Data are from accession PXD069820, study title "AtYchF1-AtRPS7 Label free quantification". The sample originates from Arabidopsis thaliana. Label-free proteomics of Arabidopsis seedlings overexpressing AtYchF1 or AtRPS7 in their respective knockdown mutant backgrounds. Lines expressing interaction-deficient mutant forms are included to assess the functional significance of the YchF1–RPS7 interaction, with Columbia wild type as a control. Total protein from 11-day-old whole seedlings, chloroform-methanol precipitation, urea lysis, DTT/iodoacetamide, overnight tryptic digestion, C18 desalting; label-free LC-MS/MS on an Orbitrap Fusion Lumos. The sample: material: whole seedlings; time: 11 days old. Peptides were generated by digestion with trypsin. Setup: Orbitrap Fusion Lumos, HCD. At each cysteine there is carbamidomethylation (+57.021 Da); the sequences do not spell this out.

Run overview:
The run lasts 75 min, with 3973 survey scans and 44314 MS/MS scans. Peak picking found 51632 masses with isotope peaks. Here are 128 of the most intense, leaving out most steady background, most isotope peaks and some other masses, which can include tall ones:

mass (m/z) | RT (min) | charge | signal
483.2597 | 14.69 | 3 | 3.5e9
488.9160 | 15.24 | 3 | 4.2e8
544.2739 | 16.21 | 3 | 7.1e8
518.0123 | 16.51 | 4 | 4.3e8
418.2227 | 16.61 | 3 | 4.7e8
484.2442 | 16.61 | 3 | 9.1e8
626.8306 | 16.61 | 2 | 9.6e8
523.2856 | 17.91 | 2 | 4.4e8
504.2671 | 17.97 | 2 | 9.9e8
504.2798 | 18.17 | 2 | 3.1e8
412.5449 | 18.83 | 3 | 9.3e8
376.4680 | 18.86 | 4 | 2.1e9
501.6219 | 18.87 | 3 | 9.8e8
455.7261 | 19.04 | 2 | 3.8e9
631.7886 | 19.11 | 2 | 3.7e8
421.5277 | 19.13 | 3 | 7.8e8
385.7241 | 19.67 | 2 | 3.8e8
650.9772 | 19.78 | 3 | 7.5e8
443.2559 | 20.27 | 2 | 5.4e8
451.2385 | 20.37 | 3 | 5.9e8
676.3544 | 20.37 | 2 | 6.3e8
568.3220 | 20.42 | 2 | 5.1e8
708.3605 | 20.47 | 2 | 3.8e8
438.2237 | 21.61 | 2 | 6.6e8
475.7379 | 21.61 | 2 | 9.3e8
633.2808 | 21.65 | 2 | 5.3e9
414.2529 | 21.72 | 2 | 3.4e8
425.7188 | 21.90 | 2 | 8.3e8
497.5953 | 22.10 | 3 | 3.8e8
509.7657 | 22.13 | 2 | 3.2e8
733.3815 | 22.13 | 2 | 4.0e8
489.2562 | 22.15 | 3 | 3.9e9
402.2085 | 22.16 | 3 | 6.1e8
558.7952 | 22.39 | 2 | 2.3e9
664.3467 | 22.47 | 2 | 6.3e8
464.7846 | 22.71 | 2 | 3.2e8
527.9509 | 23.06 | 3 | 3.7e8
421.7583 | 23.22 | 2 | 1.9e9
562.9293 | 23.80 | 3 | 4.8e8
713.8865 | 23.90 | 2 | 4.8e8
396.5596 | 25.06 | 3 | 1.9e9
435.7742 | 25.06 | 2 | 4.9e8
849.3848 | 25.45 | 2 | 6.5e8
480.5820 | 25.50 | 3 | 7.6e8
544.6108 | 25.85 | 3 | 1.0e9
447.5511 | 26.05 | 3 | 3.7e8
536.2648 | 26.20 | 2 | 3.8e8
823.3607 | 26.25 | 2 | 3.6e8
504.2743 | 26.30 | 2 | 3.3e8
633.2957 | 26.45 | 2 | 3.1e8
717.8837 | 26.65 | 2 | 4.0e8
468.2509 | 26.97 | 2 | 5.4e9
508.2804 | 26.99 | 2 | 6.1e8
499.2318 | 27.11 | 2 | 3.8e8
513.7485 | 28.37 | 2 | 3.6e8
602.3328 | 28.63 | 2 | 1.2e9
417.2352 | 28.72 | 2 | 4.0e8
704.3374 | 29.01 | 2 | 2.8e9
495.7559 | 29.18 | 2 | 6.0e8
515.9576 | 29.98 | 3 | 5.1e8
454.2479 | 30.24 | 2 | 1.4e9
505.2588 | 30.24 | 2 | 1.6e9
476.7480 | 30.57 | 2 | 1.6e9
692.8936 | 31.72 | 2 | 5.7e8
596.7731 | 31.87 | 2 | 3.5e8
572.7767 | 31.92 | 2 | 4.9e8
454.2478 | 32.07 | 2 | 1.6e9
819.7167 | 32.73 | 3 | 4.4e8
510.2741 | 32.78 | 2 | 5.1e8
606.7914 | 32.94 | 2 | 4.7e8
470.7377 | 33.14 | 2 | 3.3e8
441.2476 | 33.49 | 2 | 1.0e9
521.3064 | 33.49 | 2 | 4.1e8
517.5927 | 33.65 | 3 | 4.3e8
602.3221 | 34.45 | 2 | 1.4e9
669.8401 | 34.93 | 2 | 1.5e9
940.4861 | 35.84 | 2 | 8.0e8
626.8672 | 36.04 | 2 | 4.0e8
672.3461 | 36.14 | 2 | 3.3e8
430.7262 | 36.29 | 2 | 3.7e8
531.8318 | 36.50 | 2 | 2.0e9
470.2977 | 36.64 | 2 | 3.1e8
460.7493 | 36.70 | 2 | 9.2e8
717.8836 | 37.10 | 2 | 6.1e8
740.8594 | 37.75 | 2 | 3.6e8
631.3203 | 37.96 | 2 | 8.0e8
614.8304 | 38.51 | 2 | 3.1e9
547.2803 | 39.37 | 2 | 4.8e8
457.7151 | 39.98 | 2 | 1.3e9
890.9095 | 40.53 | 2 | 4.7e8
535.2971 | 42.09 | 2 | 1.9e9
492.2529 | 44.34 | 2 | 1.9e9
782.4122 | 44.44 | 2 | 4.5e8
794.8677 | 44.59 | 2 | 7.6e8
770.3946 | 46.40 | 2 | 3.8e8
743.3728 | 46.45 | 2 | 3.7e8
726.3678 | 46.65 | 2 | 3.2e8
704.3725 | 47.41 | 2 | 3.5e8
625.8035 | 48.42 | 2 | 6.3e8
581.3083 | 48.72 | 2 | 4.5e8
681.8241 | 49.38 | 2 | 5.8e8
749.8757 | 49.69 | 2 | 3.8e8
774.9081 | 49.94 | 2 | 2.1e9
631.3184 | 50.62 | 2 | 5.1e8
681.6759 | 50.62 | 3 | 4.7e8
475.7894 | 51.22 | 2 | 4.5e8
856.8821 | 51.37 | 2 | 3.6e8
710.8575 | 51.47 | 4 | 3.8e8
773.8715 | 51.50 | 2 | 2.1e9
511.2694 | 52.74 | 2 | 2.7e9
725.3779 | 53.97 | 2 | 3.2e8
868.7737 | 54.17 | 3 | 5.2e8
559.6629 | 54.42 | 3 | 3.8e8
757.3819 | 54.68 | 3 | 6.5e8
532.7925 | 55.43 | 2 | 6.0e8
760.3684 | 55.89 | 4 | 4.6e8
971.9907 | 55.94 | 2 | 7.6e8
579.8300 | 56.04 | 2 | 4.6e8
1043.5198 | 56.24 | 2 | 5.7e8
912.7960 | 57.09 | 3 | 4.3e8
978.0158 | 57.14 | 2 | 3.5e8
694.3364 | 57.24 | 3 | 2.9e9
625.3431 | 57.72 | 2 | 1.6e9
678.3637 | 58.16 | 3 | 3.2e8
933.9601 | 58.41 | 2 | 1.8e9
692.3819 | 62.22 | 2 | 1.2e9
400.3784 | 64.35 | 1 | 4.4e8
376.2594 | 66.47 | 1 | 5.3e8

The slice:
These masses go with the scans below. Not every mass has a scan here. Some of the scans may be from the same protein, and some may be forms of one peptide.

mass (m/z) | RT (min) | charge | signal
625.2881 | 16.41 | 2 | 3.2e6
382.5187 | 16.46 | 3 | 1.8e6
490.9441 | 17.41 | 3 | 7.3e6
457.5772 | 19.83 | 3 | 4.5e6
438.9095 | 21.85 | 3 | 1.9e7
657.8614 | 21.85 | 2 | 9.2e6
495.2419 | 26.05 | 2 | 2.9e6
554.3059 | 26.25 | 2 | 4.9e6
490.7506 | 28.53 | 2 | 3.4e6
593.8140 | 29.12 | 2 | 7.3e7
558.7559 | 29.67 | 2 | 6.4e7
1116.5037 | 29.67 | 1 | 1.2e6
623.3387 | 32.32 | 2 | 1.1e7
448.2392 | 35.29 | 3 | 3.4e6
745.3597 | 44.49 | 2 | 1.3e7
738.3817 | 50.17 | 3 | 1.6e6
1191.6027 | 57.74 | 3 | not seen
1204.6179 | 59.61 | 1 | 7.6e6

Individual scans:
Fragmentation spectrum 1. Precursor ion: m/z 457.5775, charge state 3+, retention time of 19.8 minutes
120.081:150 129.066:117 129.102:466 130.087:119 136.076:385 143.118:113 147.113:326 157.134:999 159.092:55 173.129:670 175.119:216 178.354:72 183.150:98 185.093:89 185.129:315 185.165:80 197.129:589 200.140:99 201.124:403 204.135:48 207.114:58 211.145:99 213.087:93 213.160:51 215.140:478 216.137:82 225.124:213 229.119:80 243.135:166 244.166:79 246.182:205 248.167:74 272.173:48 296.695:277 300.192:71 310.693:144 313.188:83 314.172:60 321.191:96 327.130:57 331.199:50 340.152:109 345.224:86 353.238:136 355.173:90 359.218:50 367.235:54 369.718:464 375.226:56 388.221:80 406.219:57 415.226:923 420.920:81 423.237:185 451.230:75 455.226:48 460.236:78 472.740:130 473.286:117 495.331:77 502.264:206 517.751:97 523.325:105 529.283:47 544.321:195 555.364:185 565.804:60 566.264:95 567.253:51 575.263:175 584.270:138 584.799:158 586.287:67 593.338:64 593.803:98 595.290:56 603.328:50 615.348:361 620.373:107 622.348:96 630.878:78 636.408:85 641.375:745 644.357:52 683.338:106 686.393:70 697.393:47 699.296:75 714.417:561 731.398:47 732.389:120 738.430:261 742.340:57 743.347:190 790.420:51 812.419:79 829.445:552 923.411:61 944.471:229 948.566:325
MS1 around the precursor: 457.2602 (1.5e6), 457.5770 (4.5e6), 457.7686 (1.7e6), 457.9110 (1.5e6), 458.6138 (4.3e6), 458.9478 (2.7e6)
What each peak is:
147.113	y1 +K
246.182	y2 +V
375.226	y3 +E
732.389	y6 +DNK
829.445	y7 +P
415.226	y7++
944.471	y8 +D
472.740	y8++
529.283	y9++ +I
593.803	y10++ +E
185.129	b2 +AL
314.172	b3 +E
129.102	y1-H2O
130.087	y1-NH3
812.419	y7-NH3
406.219	y7-H2O++
584.799	y10-H2O++
157.134	a2
327.130	int PDN
455.226	int PDNK
584.270	int PDNKE
683.338	int PDNKEV
Rank 1: ALEIDPDNKEVK, high, 99%
Protein: peptidylprolyl isomerase (AT9943_LOCUS21644, A0A7G2FII8)

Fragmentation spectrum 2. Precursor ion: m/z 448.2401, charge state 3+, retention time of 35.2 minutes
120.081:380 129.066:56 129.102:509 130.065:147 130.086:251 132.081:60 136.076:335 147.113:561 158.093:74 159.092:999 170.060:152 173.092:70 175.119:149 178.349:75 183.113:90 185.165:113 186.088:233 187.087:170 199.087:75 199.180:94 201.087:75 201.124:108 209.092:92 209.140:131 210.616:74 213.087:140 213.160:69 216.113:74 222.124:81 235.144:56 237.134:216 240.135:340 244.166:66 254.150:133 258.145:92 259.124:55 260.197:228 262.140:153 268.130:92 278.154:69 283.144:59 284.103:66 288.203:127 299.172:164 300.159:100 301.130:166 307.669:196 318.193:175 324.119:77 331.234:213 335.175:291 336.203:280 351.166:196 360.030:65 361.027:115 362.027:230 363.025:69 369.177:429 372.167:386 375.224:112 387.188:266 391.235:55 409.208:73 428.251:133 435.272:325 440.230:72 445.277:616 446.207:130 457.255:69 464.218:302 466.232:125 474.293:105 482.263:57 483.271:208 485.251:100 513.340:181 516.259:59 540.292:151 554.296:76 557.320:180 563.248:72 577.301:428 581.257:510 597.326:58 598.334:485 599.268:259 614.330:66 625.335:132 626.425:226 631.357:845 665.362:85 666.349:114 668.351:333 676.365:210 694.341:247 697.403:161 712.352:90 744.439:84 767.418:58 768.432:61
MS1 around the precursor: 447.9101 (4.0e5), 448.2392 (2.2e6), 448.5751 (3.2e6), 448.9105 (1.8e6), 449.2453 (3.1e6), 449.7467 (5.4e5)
What each peak is:
147.113	y1 +K
260.197	y2 +I
331.234	y3 +A
445.277	y4 +N
631.357	y5 +W
744.439	y6 +I
258.145	b2 +EK
387.188	b3 +E
599.268	b5 +PD
712.352	b6 +I
129.102	y1-H2O
130.086	y1-NH3
428.251	y4-NH3
614.330	y5-NH3
307.669	y5-NH3++
598.334	y10-H2O++
240.135	b2-H2O
369.177	b3-H2O
466.232	b4-H2O
581.257	b5-H2O
694.341	b6-H2O
299.172	int NAI
372.167	int WNA
485.251	int IWNA
159.092	W immonium
Rank 1: EKEPDIWNAIK, high, 99%
Protein: Phosphoenolpyruvate carboxykinase (ATP) 1 (PCK1, Q9T074)
Apparently also in the isolation window: HVVFGQVIEGMK (3+, m/z 448.58): b2 237.134, y2 278.154, y3 335.175, b3 336.203, y4 464.218, b4 483.271, b5 540.292, y5 577.301, b6 668.351, b7 767.418

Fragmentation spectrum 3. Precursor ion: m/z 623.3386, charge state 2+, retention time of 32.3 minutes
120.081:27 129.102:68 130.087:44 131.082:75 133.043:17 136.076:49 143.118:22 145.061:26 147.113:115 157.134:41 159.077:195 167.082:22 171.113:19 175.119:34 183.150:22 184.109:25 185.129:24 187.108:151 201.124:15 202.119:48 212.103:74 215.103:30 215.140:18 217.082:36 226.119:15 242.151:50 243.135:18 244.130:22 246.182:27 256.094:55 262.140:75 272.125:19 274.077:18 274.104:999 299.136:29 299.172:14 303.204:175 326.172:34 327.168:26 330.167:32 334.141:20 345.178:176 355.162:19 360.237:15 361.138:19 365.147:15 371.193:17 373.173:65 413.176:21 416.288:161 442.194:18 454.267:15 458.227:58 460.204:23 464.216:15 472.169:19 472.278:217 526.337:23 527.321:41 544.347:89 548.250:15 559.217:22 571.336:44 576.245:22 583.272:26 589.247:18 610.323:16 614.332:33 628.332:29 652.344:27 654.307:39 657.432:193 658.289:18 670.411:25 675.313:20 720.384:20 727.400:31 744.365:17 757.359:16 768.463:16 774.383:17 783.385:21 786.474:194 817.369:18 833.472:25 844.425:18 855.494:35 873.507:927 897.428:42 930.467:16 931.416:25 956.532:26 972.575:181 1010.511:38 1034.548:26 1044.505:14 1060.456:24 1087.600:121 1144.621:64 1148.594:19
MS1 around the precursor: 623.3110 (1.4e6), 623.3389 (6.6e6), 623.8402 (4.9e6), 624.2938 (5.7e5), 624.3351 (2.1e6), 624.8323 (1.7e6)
What each peak is:
147.113	y1 +K
246.182	y2 +V
303.204	y3 +G
416.288	y4 +I
544.347	y5 +Q
657.432	y6 +L
786.474	y7 +E
873.507	y8 +S
972.575	y9 +V
1087.600	y10 +D
1144.621	y11 +G
159.077	b2 +TG
274.104	b3 +D
373.173	b4 +V
460.204	b5 +S
589.247	b6 +E
129.102	y1-H2O
130.087	y1-NH3
527.321	y5-NH3
768.463	y7-H2O
855.494	y8-H2O
256.094	b3-H2O
355.162	b4-H2O
442.194	b5-H2O
131.082	a2
345.178	a4
614.332	precursor-H2O++
143.118	int IG-CO
171.113	int IG
187.108	int VS
215.103	int DV
215.140	int EL-CO
217.082	int SE
242.151	int LQ
243.135	int EL
272.125	int GDV
299.172	int QIG
330.167	int SEL
371.193	int ELQ
458.227	int SELQ
Rank 1: TGDVSELQIGVK, high, 99%
Protein: peptidylprolyl isomerase (AT9943_LOCUS21644, A0A7G2FII8)

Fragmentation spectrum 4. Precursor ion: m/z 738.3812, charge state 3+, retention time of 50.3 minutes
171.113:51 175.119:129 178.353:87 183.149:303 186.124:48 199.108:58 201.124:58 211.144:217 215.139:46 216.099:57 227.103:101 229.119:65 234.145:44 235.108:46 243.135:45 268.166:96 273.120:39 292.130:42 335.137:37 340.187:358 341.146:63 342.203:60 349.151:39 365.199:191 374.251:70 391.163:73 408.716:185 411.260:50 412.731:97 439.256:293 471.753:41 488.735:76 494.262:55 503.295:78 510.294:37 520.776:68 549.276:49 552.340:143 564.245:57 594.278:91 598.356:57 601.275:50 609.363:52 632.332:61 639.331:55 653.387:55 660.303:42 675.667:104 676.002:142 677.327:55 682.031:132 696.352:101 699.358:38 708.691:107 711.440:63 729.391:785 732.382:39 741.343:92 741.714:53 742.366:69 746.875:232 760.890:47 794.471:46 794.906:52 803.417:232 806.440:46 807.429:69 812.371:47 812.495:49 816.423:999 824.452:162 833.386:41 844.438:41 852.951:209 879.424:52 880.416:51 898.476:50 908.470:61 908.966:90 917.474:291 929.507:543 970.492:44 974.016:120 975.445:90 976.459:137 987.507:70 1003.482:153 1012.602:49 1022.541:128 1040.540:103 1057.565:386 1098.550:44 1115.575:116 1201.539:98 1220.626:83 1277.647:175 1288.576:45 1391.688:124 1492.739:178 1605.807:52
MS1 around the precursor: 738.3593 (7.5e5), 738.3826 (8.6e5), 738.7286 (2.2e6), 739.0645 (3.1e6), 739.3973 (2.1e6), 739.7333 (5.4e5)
What each peak is:
234.145	y2 +SK
594.278	y6
741.343	y7 +F
812.371	y8 +A
975.445	y9 +Y
1201.539	y11 +PE
601.275	y11++
1288.576	y12 +S
186.124	b2 +KG
598.356	b6
711.440	b7 +I
812.495	b8 +T
1012.602	b10 +IS
199.108	b4-NH3++
794.471	b8-H2O
917.474	b18-NH3++
732.382	precursor-H2O+++
Rank 1: KGEVALITISPEYAFGSSESK, fairly high, 90%
Protein: peptidylprolyl isomerase (AT9943_LOCUS21644, A0A7G2FII8)

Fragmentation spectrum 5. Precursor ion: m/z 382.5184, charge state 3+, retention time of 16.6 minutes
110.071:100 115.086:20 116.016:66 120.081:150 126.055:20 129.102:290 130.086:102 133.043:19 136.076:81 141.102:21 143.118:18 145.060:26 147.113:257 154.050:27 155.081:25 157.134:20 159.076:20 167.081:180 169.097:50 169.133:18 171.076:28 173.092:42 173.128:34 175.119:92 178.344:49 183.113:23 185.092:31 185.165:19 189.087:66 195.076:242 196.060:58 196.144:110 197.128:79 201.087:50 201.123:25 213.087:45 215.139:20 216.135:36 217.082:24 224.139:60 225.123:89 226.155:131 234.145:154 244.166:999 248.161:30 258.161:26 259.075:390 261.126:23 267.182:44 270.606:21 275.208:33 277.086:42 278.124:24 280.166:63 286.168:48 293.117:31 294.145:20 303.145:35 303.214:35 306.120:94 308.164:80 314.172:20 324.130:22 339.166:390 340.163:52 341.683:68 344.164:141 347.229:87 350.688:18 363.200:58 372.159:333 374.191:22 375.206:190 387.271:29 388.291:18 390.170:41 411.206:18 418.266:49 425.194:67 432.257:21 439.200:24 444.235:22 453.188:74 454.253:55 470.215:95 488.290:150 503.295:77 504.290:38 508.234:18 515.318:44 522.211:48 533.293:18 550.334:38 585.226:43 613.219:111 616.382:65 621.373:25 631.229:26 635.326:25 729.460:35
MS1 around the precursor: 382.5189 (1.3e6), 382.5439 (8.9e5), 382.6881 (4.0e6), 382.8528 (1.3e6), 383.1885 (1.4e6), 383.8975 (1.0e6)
What each peak is:
147.113	y1 +K
234.145	y2 +S
347.229	y3 +L
418.266	y4 +A
515.318	y5 +P
258.161	y5++
324.130	b3 +EGH
631.229	b5 +FC
129.102	y1-H2O
130.086	y1-NH3
216.135	y2-H2O
201.123	y4-NH3++
306.120	b3-H2O
453.188	b4-H2O
613.219	b5-H2O
159.076	a2
110.071	H immonium
120.081	F immonium
133.043	C(cam) immonium
Rank 1: EGHFCPALSK, high, 99%
Protein: peptidylprolyl isomerase (AT9943_LOCUS21644, A0A7G2FII8)
Apparently also in the isolation window: SEAELLAEKR (3+, m/z 382.54): y1 175.119, b2 217.082, y2 303.214, y3 432.257, y4 503.295, y5 616.382, y6 729.460

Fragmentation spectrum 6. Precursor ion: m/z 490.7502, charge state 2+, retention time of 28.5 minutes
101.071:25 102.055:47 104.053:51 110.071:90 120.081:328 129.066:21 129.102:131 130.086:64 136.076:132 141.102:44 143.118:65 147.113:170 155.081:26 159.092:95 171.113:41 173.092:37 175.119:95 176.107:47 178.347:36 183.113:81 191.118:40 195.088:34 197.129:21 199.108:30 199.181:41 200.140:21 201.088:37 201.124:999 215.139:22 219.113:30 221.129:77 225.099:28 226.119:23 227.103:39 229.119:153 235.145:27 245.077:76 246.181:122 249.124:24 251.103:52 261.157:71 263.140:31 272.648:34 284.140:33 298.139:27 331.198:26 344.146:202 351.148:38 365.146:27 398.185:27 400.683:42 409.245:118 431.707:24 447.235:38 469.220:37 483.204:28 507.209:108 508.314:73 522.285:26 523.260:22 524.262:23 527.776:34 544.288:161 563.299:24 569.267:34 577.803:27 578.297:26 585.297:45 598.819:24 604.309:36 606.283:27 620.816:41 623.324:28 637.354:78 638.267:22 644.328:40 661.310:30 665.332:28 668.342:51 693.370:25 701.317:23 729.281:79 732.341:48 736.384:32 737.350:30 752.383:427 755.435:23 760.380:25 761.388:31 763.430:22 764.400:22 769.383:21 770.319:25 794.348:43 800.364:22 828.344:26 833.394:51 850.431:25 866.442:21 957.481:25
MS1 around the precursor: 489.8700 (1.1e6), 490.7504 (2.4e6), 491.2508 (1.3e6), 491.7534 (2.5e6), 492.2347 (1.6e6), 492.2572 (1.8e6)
What each peak is:
147.113	y1 +K
246.181	y2 +V
409.245	y3 +Y
508.314	y4 +V
637.354	y5 +E
752.383	y6 +D
229.119	b2 +DL
344.146	b3 +D
129.102	y1-H2O
130.086	y1-NH3
201.124	a2
507.209	int DEVY
102.055	E immonium
136.076	Y immonium
Rank 1: DLDEVYVK, high, 99%
Protein: peptidylprolyl isomerase (AT9943_LOCUS21644, A0A7G2FII8)

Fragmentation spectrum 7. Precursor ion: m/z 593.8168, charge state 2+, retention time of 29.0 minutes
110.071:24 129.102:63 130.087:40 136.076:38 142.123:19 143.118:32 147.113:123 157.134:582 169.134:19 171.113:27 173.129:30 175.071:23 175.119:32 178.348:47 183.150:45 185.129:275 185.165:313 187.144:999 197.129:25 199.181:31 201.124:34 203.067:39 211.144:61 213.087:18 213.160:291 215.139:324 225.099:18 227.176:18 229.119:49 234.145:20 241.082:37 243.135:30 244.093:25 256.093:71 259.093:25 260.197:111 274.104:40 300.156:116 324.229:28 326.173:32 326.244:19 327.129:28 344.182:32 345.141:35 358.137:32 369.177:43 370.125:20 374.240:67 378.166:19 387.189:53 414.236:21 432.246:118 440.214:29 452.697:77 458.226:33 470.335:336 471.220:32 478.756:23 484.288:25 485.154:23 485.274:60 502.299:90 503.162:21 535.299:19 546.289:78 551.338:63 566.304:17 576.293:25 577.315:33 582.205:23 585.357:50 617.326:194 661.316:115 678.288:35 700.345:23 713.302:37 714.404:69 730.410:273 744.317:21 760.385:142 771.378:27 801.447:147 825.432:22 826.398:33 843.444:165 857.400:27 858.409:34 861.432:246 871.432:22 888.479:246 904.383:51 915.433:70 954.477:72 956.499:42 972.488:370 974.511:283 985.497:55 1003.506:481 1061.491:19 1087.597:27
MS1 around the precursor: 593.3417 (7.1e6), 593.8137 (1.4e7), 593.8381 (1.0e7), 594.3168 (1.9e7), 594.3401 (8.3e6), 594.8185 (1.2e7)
What each peak is:
147.113	y1 +K
260.197	y2 +I
470.335	y4 +PI
585.357	y5 +D
714.404	y6 +E
843.444	y7 +E
972.488	y8 +E
215.139	b2 +TL
344.182	b3 +E
129.102	y1-H2O
130.087	y1-NH3
825.432	y7-H2O
954.477	y8-H2O
197.129	b2-H2O
326.173	b3-H2O
187.144	a2
324.229	int PII
503.162	int EEED
Rank 1: TLEEEDPIIK, high, 99%
Protein: MD-2-related lipid-recognition protein 3 (ML3, Q9FF98)
Apparently also in the isolation window: VLLTVDNPTSK (2+, m/z 593.84): b2 213.160, y2 234.145, b3 326.244, y4 432.246, y5 546.289, y6 661.316, y7 760.385, y8 861.432, y9 974.511, y10 1087.597

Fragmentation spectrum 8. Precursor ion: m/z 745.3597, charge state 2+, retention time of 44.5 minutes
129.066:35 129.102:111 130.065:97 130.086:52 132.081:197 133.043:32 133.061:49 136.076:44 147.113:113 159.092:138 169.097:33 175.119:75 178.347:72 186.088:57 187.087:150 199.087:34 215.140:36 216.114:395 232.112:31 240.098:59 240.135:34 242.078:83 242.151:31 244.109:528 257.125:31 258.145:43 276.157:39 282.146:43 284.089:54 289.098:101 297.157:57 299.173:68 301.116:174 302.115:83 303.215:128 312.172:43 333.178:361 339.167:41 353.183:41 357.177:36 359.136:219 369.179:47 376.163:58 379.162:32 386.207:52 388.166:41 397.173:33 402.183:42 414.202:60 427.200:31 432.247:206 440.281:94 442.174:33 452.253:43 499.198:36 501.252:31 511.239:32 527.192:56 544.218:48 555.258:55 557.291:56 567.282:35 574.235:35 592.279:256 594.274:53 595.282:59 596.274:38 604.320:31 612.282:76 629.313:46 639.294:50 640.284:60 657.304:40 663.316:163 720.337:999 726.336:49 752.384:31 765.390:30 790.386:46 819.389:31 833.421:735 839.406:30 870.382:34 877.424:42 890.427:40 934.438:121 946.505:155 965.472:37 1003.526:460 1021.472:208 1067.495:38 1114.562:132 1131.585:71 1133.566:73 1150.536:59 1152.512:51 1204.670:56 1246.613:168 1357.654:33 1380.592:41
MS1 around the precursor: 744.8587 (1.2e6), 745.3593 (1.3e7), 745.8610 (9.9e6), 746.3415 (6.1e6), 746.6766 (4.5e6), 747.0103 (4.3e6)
What each peak is:
147.113	y1 +K
276.157	y2 +E
333.178	y3 +G
432.247	y4 +V
592.279	y5 +C
663.316	y6 +A
720.337	y7 +G
833.421	y8 +L
946.505	y9 +L
1003.526	y10 +G
1131.585	y11 +Q
1246.613	y12 +D
244.109	b2 +GW
359.136	b3 +D
544.218	b5 +QG
657.304	b6 +L
129.102	y1-H2O
130.086	y1-NH3
258.145	y2-H2O
1114.562	y11-NH3
557.291	y11-H2O++
527.192	b5-NH3
639.294	b6-H2O
216.114	a2
129.066	int GA
186.088	int QG
242.151	int LGA
289.098	int GAC
299.173	int QGL
301.116	int DQG
302.115	int WD
388.166	int GACV
402.183	int LGAC
414.202	int DQGL
133.043	C(cam) immonium
159.092	W immonium
Rank 1: GWDQGLLGACVGEK, high, 99%
Protein: peptidylprolyl isomerase (AT9943_LOCUS21644, A0A7G2FII8) (or a close relative)

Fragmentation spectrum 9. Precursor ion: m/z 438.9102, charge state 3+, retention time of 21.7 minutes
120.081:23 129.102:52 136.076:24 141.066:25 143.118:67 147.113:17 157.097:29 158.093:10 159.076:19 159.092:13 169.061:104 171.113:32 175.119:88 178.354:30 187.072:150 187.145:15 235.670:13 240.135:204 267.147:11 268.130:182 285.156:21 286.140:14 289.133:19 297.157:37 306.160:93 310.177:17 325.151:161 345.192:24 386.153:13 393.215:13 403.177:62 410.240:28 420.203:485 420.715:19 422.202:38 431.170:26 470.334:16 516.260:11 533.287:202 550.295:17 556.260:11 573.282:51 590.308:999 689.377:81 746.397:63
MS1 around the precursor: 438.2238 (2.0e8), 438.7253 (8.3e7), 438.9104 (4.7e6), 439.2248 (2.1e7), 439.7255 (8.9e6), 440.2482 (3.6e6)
What each peak is:
147.113	y1 +K
187.145	y3++ +II
470.334	y4 +P
235.670	y4++
129.102	y1-H2O
Rank 1: KTLEEEDPIIK, fairly high, 90%
Protein: MD-2-related lipid-recognition protein 3 (ML3, Q9FF98)
Apparently also in the isolation window: EGVGLNMR (2+, m/z 438.22): y1 175.119, b2 187.072, b3 286.140, y2 306.160, y3 420.203, y4 533.287, y5 590.308, y6 689.377, y7 746.397

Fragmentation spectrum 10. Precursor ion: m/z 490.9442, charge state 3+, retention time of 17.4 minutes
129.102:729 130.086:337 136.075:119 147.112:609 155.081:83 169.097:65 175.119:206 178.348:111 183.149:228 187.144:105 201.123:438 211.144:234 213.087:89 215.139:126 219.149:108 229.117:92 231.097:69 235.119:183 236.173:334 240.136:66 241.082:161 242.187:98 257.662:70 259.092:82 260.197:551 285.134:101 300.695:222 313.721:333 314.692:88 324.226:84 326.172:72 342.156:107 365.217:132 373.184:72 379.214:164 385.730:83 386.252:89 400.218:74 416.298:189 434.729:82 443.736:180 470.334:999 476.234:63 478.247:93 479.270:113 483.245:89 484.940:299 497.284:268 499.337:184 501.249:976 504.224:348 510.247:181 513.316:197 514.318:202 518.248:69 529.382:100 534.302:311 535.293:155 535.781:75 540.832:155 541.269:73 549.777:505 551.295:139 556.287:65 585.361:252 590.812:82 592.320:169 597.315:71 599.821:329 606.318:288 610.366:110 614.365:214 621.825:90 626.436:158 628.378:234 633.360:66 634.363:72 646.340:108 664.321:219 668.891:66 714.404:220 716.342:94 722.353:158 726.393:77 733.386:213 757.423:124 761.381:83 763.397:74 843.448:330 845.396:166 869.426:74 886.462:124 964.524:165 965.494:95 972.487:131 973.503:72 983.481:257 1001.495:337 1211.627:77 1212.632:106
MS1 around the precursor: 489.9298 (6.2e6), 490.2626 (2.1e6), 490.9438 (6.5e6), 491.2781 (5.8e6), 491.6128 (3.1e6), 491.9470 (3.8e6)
Relative to scan 9, the neutral mass is about 156.10 Da heavier. Shared peaks include that scan's y1, y3++ and y4.
What each peak is:
147.112	y1 +K
260.197	y2 +I
187.144	y3++ +I
470.334	y4 +P
585.361	y5 +D
714.404	y6 +E
843.448	y7 +E
972.487	y8 +E
386.252	b3 +RKT
499.337	b4 +L
628.378	b5 +E
314.692	b5++
757.423	b6 +E
379.214	b6++
886.462	b7 +E
443.736	b7++
1001.495	b8 +D
501.249	b8++
549.777	b9++ +P
1211.627	b10 +I
606.318	b10++
129.102	y1-H2O
130.086	y1-NH3
242.187	y2-H2O
610.366	b5-H2O
434.729	b7-H2O++
983.481	b8-H2O
597.315	b10-H2O++
973.503	a8
484.940	precursor-H2O+++
183.149	int PI-CO
211.144	int PI
213.087	int DP
215.139	int TL
231.097	int EE-CO
241.082	int EE-H2O
259.092	int EE
324.226	int PII
326.172	int DPI
1212.632	b10 13C
Rank 1: RKTLEEEDPIIK, high, 99%
Protein: MD-2-related lipid-recognition protein 3 (ML3, Q9FF98)
Apparently also in the isolation window: HFGPAPGVPHSNTKPYVR (4+, m/z 491.01): y1 175.119, b2 285.134, b3 342.156, b5 510.247, y4 534.302, b7 664.321, y8 964.524

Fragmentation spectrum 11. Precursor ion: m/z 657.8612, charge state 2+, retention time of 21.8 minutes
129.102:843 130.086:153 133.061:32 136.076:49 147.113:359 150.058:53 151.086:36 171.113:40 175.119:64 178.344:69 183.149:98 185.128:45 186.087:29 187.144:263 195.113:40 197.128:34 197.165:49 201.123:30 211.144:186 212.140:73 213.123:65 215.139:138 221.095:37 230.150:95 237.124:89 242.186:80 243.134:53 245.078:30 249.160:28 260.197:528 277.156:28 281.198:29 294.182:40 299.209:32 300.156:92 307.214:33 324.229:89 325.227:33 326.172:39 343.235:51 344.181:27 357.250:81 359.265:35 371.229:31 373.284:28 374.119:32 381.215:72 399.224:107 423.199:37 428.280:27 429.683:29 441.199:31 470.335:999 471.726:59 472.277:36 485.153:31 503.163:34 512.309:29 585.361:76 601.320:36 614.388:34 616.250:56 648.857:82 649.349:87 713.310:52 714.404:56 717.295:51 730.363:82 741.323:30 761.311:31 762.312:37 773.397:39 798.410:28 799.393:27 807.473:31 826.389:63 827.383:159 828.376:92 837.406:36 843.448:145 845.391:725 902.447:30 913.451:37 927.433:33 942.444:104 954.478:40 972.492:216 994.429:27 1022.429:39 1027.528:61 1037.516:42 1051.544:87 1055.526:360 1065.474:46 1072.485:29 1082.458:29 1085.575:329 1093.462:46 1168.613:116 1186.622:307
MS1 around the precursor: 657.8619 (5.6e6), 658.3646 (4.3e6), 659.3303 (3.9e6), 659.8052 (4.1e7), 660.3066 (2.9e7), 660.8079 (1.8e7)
Against scan 7, this peptide measures about 128.09 Da heavier. Recurring here: that scan's y1, y2, y4, y5, y6, y7 and y8. Moved by the same mass: scan 7's b2 to 343.235 (b3 here), b3 to 472.277 (b4 here).
What each peak is:
147.113	y1 +K
260.197	y2 +I
373.284	y3 +I
470.335	y4 +P
585.361	y5 +D
714.404	y6 +E
843.448	y7 +E
972.492	y8 +E
1085.575	y9 +L
1186.622	y10 +T
230.150	b2 +KT
343.235	b3 +L
472.277	b4 +E
601.320	b5 +E
730.363	b6 +E
845.391	b7 +D
423.199	b7++
942.444	b8 +P
471.726	b8++
1055.526	b9 +I
1168.613	b10 +I
129.102	y1-H2O
130.086	y1-NH3
242.186	y2-H2O
954.478	y8-H2O
212.140	b2-H2O
213.123	b2-NH3
325.227	b3-H2O
827.383	b7-H2O
1037.516	b9-H2O
1027.528	a9
648.857	precursor-H2O++
649.349	precursor-NH3++
183.149	int PI-CO
187.144	int TL-CO
197.128	int TL-H2O
211.144	int PI
215.139	int TL
243.134	int LE
245.078	int ED
324.229	int PII
326.172	int DPI
344.181	int TLE
374.119	int EED
503.163	int EEED
Rank 1: KTLEEEDPIIK, high, 99%
Protein: MD-2-related lipid-recognition protein 3 (ML3, Q9FF98)

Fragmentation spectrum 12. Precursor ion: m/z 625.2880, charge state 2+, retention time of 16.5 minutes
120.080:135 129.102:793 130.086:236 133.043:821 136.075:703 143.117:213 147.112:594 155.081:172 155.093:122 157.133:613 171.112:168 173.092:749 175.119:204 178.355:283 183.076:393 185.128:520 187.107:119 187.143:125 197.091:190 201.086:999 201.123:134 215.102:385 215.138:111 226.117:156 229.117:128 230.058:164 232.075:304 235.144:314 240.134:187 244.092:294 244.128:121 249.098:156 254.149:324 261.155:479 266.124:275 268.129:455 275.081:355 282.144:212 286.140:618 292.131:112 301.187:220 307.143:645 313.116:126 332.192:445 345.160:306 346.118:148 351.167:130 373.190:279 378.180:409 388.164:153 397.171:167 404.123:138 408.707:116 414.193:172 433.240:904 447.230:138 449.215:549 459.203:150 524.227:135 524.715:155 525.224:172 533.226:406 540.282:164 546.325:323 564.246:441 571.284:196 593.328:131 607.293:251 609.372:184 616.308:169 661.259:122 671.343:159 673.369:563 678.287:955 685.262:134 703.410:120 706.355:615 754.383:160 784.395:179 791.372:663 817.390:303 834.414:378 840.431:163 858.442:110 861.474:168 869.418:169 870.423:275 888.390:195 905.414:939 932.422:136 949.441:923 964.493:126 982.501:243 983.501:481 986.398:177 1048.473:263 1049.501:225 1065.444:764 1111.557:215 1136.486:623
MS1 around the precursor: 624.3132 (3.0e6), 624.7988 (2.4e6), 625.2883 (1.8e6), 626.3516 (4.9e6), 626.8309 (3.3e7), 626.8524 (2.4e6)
What each peak is:
147.112	y1 +K
307.143	y2 +C
378.180	y3 +A
449.215	y4 +A
564.246	y5 +D
678.287	y6 +N
791.372	y7 +L
905.414	y8 +N
1065.444	y9 +C
533.226	y9++
1136.486	y10 +A
185.128	b2 +IA
345.160	b3 +C
459.203	b4 +N
129.102	y1-H2O
130.086	y1-NH3
661.259	y6-NH3
888.390	y8-NH3
524.227	y9-H2O++
524.715	y9-NH3++
157.133	a2
346.118	int ACN
388.164	int CNL
133.043	C(cam) immonium
Rank 1: IACNLNDAACK, high, 99%
Protein: peptidylprolyl isomerase (AT9943_LOCUS21644, A0A7G2FII8)
Apparently also in the isolation window: EAVDQCITANK (2+, m/z 624.80): b2 201.086, y2 261.155, y3 332.192, y4 433.240, y5 546.325, y6 706.355, y7 834.414, y8 949.441

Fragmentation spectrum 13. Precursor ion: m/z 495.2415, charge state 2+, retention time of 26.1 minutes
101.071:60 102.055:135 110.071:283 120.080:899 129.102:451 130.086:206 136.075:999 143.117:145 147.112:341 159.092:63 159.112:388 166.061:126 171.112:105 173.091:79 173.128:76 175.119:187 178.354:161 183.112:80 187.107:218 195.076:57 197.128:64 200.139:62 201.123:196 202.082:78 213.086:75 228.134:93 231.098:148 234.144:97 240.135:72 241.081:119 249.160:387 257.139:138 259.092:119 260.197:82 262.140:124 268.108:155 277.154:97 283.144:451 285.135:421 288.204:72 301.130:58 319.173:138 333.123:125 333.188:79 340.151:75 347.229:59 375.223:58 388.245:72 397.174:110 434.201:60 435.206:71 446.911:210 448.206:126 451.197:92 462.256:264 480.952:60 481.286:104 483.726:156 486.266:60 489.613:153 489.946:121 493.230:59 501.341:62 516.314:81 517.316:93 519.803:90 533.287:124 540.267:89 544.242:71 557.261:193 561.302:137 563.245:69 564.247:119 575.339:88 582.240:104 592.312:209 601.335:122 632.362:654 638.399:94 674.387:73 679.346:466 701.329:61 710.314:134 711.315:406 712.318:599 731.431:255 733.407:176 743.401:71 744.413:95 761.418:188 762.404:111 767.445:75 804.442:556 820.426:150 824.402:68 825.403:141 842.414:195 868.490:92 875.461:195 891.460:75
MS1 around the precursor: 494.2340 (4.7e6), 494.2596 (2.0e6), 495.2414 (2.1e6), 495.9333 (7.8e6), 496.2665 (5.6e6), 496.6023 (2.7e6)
What each peak is:
147.112	y1 +K
234.144	y2 +S
347.229	y3 +L
592.312	y5 +NM
679.346	y6 +S
842.414	y7 +Y
129.102	y1-H2O
130.086	y1-NH3
824.402	y7-H2O
283.144	a2
333.123	int SNM
120.080	F immonium
136.075	Y immonium
Rank 1: FYSNMLSK, fairly high, 90%
Protein: peptidylprolyl isomerase (AT9943_LOCUS21644, A0A7G2FII8)

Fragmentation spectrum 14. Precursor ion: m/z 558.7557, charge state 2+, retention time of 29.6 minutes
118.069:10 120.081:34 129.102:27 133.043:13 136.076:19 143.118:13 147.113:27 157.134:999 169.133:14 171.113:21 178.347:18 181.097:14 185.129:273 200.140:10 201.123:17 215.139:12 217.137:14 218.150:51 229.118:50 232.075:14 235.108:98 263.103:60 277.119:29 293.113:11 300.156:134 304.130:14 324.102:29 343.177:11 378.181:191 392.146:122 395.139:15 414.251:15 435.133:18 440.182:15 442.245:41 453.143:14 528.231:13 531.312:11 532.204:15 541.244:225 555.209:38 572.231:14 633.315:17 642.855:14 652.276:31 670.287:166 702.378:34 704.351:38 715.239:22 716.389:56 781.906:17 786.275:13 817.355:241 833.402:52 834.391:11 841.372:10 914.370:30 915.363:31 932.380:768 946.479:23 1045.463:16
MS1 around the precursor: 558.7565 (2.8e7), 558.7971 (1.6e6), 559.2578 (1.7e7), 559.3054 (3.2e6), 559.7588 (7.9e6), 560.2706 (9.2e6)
What each peak is:
147.113	y1 +K
218.150	y2 +A
378.181	y3 +C
541.244	y4 +Y
670.287	y5 +E
817.355	y6 +F
932.380	y7 +D
1045.463	y8 +I
185.129	b2 +AI
300.156	b3 +D
129.102	y1-H2O
200.140	y2-H2O
201.123	y2-NH3
652.276	y5-H2O
914.370	y7-H2O
915.363	y7-NH3
157.134	a2
229.118	int ID
232.075	int CA
235.108	int DF-CO
263.103	int DF
277.119	int FE
293.113	int EY
324.102	int YC
392.146	int DFE
395.139	int YCA
435.133	int EYC-H2O
440.182	int FEY
453.143	int EYC
555.209	int DFEY
120.081	F immonium
133.043	C(cam) immonium
136.076	Y immonium
Rank 1: AIDFEYCAK, high, 99%
Protein: MD-2-related lipid-recognition protein 3 (ML3, Q9FF98)

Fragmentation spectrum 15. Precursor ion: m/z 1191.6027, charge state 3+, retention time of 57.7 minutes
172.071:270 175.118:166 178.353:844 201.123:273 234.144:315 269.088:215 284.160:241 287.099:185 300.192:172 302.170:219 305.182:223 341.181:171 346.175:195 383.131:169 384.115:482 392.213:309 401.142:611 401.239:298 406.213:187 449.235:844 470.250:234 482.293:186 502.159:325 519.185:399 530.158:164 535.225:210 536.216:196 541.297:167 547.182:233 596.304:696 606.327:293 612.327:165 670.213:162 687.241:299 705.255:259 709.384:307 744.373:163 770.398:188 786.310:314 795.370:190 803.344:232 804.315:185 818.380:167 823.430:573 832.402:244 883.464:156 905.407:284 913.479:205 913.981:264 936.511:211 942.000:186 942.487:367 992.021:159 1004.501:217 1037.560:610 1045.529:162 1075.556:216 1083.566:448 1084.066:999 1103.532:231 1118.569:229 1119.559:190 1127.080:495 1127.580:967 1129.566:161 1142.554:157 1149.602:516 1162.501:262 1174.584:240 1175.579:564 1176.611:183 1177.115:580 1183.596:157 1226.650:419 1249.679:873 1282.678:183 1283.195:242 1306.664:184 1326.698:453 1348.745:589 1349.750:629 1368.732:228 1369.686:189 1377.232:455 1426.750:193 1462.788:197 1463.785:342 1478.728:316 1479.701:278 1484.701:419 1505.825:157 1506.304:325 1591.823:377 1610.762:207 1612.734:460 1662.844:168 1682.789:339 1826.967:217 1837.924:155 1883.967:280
What each peak is:
234.144	y2 +SK
305.182	y3 +A
392.213	y4 +S
449.235	y5 +G
596.304	y6 +F
709.384	y7 +L
823.430	y8 +N
936.511	y9 +I
1037.560	y10 +T
1348.745	y13 +PTI
1462.788	y14 +N
1591.823	y15 +E
913.479	y17++ +PH
1083.566	y21++
1127.080	y22++ +S
1176.611	y23++ +V
1282.678	y25++ +IV
172.071	b2 +NG
401.142	b4 +ND
1118.569	y22-NH3++
269.088	b3-NH3
383.131	b4-H2O
384.115	b4-NH3
547.182	b5-NH3
705.255	b7-NH3
804.315	b8-NH3
284.160	int VSP
287.099	int GND
300.192	int SIV
302.170	int TVT
341.181	int PSVG
401.239	int VTSI
913.981	y17++ 13C
1084.066	y21++ 13C
1127.580	y22++ 13C
1349.750	y13 13C
1463.785	y14 13C
Rank 1: NGNDYGTVTSIVVSPSVGPHENPTITINLFGSASK, high, 99%
Protein: MD-2-related lipid-recognition protein 3 (ML3, Q9FF98)

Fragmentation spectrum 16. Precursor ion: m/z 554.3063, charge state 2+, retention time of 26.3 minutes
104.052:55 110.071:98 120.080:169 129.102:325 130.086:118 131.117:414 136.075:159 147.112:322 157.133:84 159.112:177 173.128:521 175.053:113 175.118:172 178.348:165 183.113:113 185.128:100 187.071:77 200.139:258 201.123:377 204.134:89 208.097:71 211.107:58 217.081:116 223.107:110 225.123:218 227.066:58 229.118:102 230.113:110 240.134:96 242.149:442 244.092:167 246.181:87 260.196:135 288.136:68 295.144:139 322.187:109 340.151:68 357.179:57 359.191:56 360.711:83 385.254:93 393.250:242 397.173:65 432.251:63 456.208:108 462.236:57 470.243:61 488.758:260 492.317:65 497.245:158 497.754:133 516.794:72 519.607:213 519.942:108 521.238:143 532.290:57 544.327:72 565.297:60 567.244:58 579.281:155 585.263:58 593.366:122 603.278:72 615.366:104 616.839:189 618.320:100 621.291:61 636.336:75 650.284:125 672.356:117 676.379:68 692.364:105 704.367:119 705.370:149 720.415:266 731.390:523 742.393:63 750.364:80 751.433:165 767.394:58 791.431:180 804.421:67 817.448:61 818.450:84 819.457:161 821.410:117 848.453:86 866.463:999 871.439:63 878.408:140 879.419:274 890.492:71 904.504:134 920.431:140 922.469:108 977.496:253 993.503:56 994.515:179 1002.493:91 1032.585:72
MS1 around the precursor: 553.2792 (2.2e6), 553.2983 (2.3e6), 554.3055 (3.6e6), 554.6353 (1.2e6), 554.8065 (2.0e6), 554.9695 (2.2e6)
What each peak is:
147.112	y1 +K
246.181	y2 +V
393.250	y3 +F
492.317	y4 +V
593.366	y5 +T
751.433	y7 +GT
866.463	y8 +D
994.515	y9 +Q
242.149	b2 +LQ
357.179	b3 +D
129.102	y1-H2O
130.086	y1-NH3
848.453	y8-H2O
977.496	y9-NH3
488.758	y9-H2O++
225.123	b2-NH3
340.151	b3-NH3
397.173	b4-NH3
359.191	int GTTV
120.080	F immonium
Rank 1: LQDGTTVFVK, high, 99%
Protein: peptidylprolyl isomerase (AT9943_LOCUS21644, A0A7G2FII8)

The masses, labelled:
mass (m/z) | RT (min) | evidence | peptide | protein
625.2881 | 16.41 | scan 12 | IACNLNDAACK | peptidylprolyl isomerase (A0A7G2FII8)
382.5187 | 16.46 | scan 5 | EGHFCPALSK | peptidylprolyl isomerase (A0A7G2FII8)
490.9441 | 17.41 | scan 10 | RKTLEEEDPIIK | ML3
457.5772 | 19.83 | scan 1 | ALEIDPDNKEVK | peptidylprolyl isomerase (A0A7G2FII8)
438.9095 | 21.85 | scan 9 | KTLEEEDPIIK | ML3
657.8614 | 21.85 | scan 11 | KTLEEEDPIIK | ML3
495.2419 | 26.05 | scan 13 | FYSNMLSK | peptidylprolyl isomerase (A0A7G2FII8)
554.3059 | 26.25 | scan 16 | LQDGTTVFVK | peptidylprolyl isomerase (A0A7G2FII8)
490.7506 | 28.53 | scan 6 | DLDEVYVK | peptidylprolyl isomerase (A0A7G2FII8)
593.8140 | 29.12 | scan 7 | TLEEEDPIIK | ML3
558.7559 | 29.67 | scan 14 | AIDFEYCAK | ML3
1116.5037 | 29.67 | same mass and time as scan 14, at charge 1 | AIDFEYCAK | ML3
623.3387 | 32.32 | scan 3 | TGDVSELQIGVK | peptidylprolyl isomerase (A0A7G2FII8)
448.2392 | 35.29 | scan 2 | EKEPDIWNAIK | PCK1
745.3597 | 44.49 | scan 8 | GWDQGLLGACVGEK | peptidylprolyl isomerase (A0A7G2FII8) (or a close relative)
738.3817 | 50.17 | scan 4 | KGEVALITISPEYAFGSSESK | peptidylprolyl isomerase (A0A7G2FII8)
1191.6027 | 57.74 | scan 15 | NGNDYGTVTSIVVSPSVGPHENPTITINLFGSASK | ML3
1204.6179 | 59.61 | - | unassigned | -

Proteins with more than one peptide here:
- Scans 1, 3, 4, 5, 6, 8, 12, 13 and 16: 9 peptides of peptidylprolyl isomerase (AT9943_LOCUS21644, A0A7G2FII8). These scans cover residues 28-39, 91-104, 580-587, 610-619, 710-719, 751-771, 859-869, 919-930 and 950-957 of its 978 residues. 1 of the peptides could also come from a close relative.
- Scans 7, 9, 10, 11, 14 and 15: 5 peptides of MD-2-related lipid-recognition protein 3 (ML3, Q9FF98). These scans cover residues 25-68 and 136-147 of its 164 residues.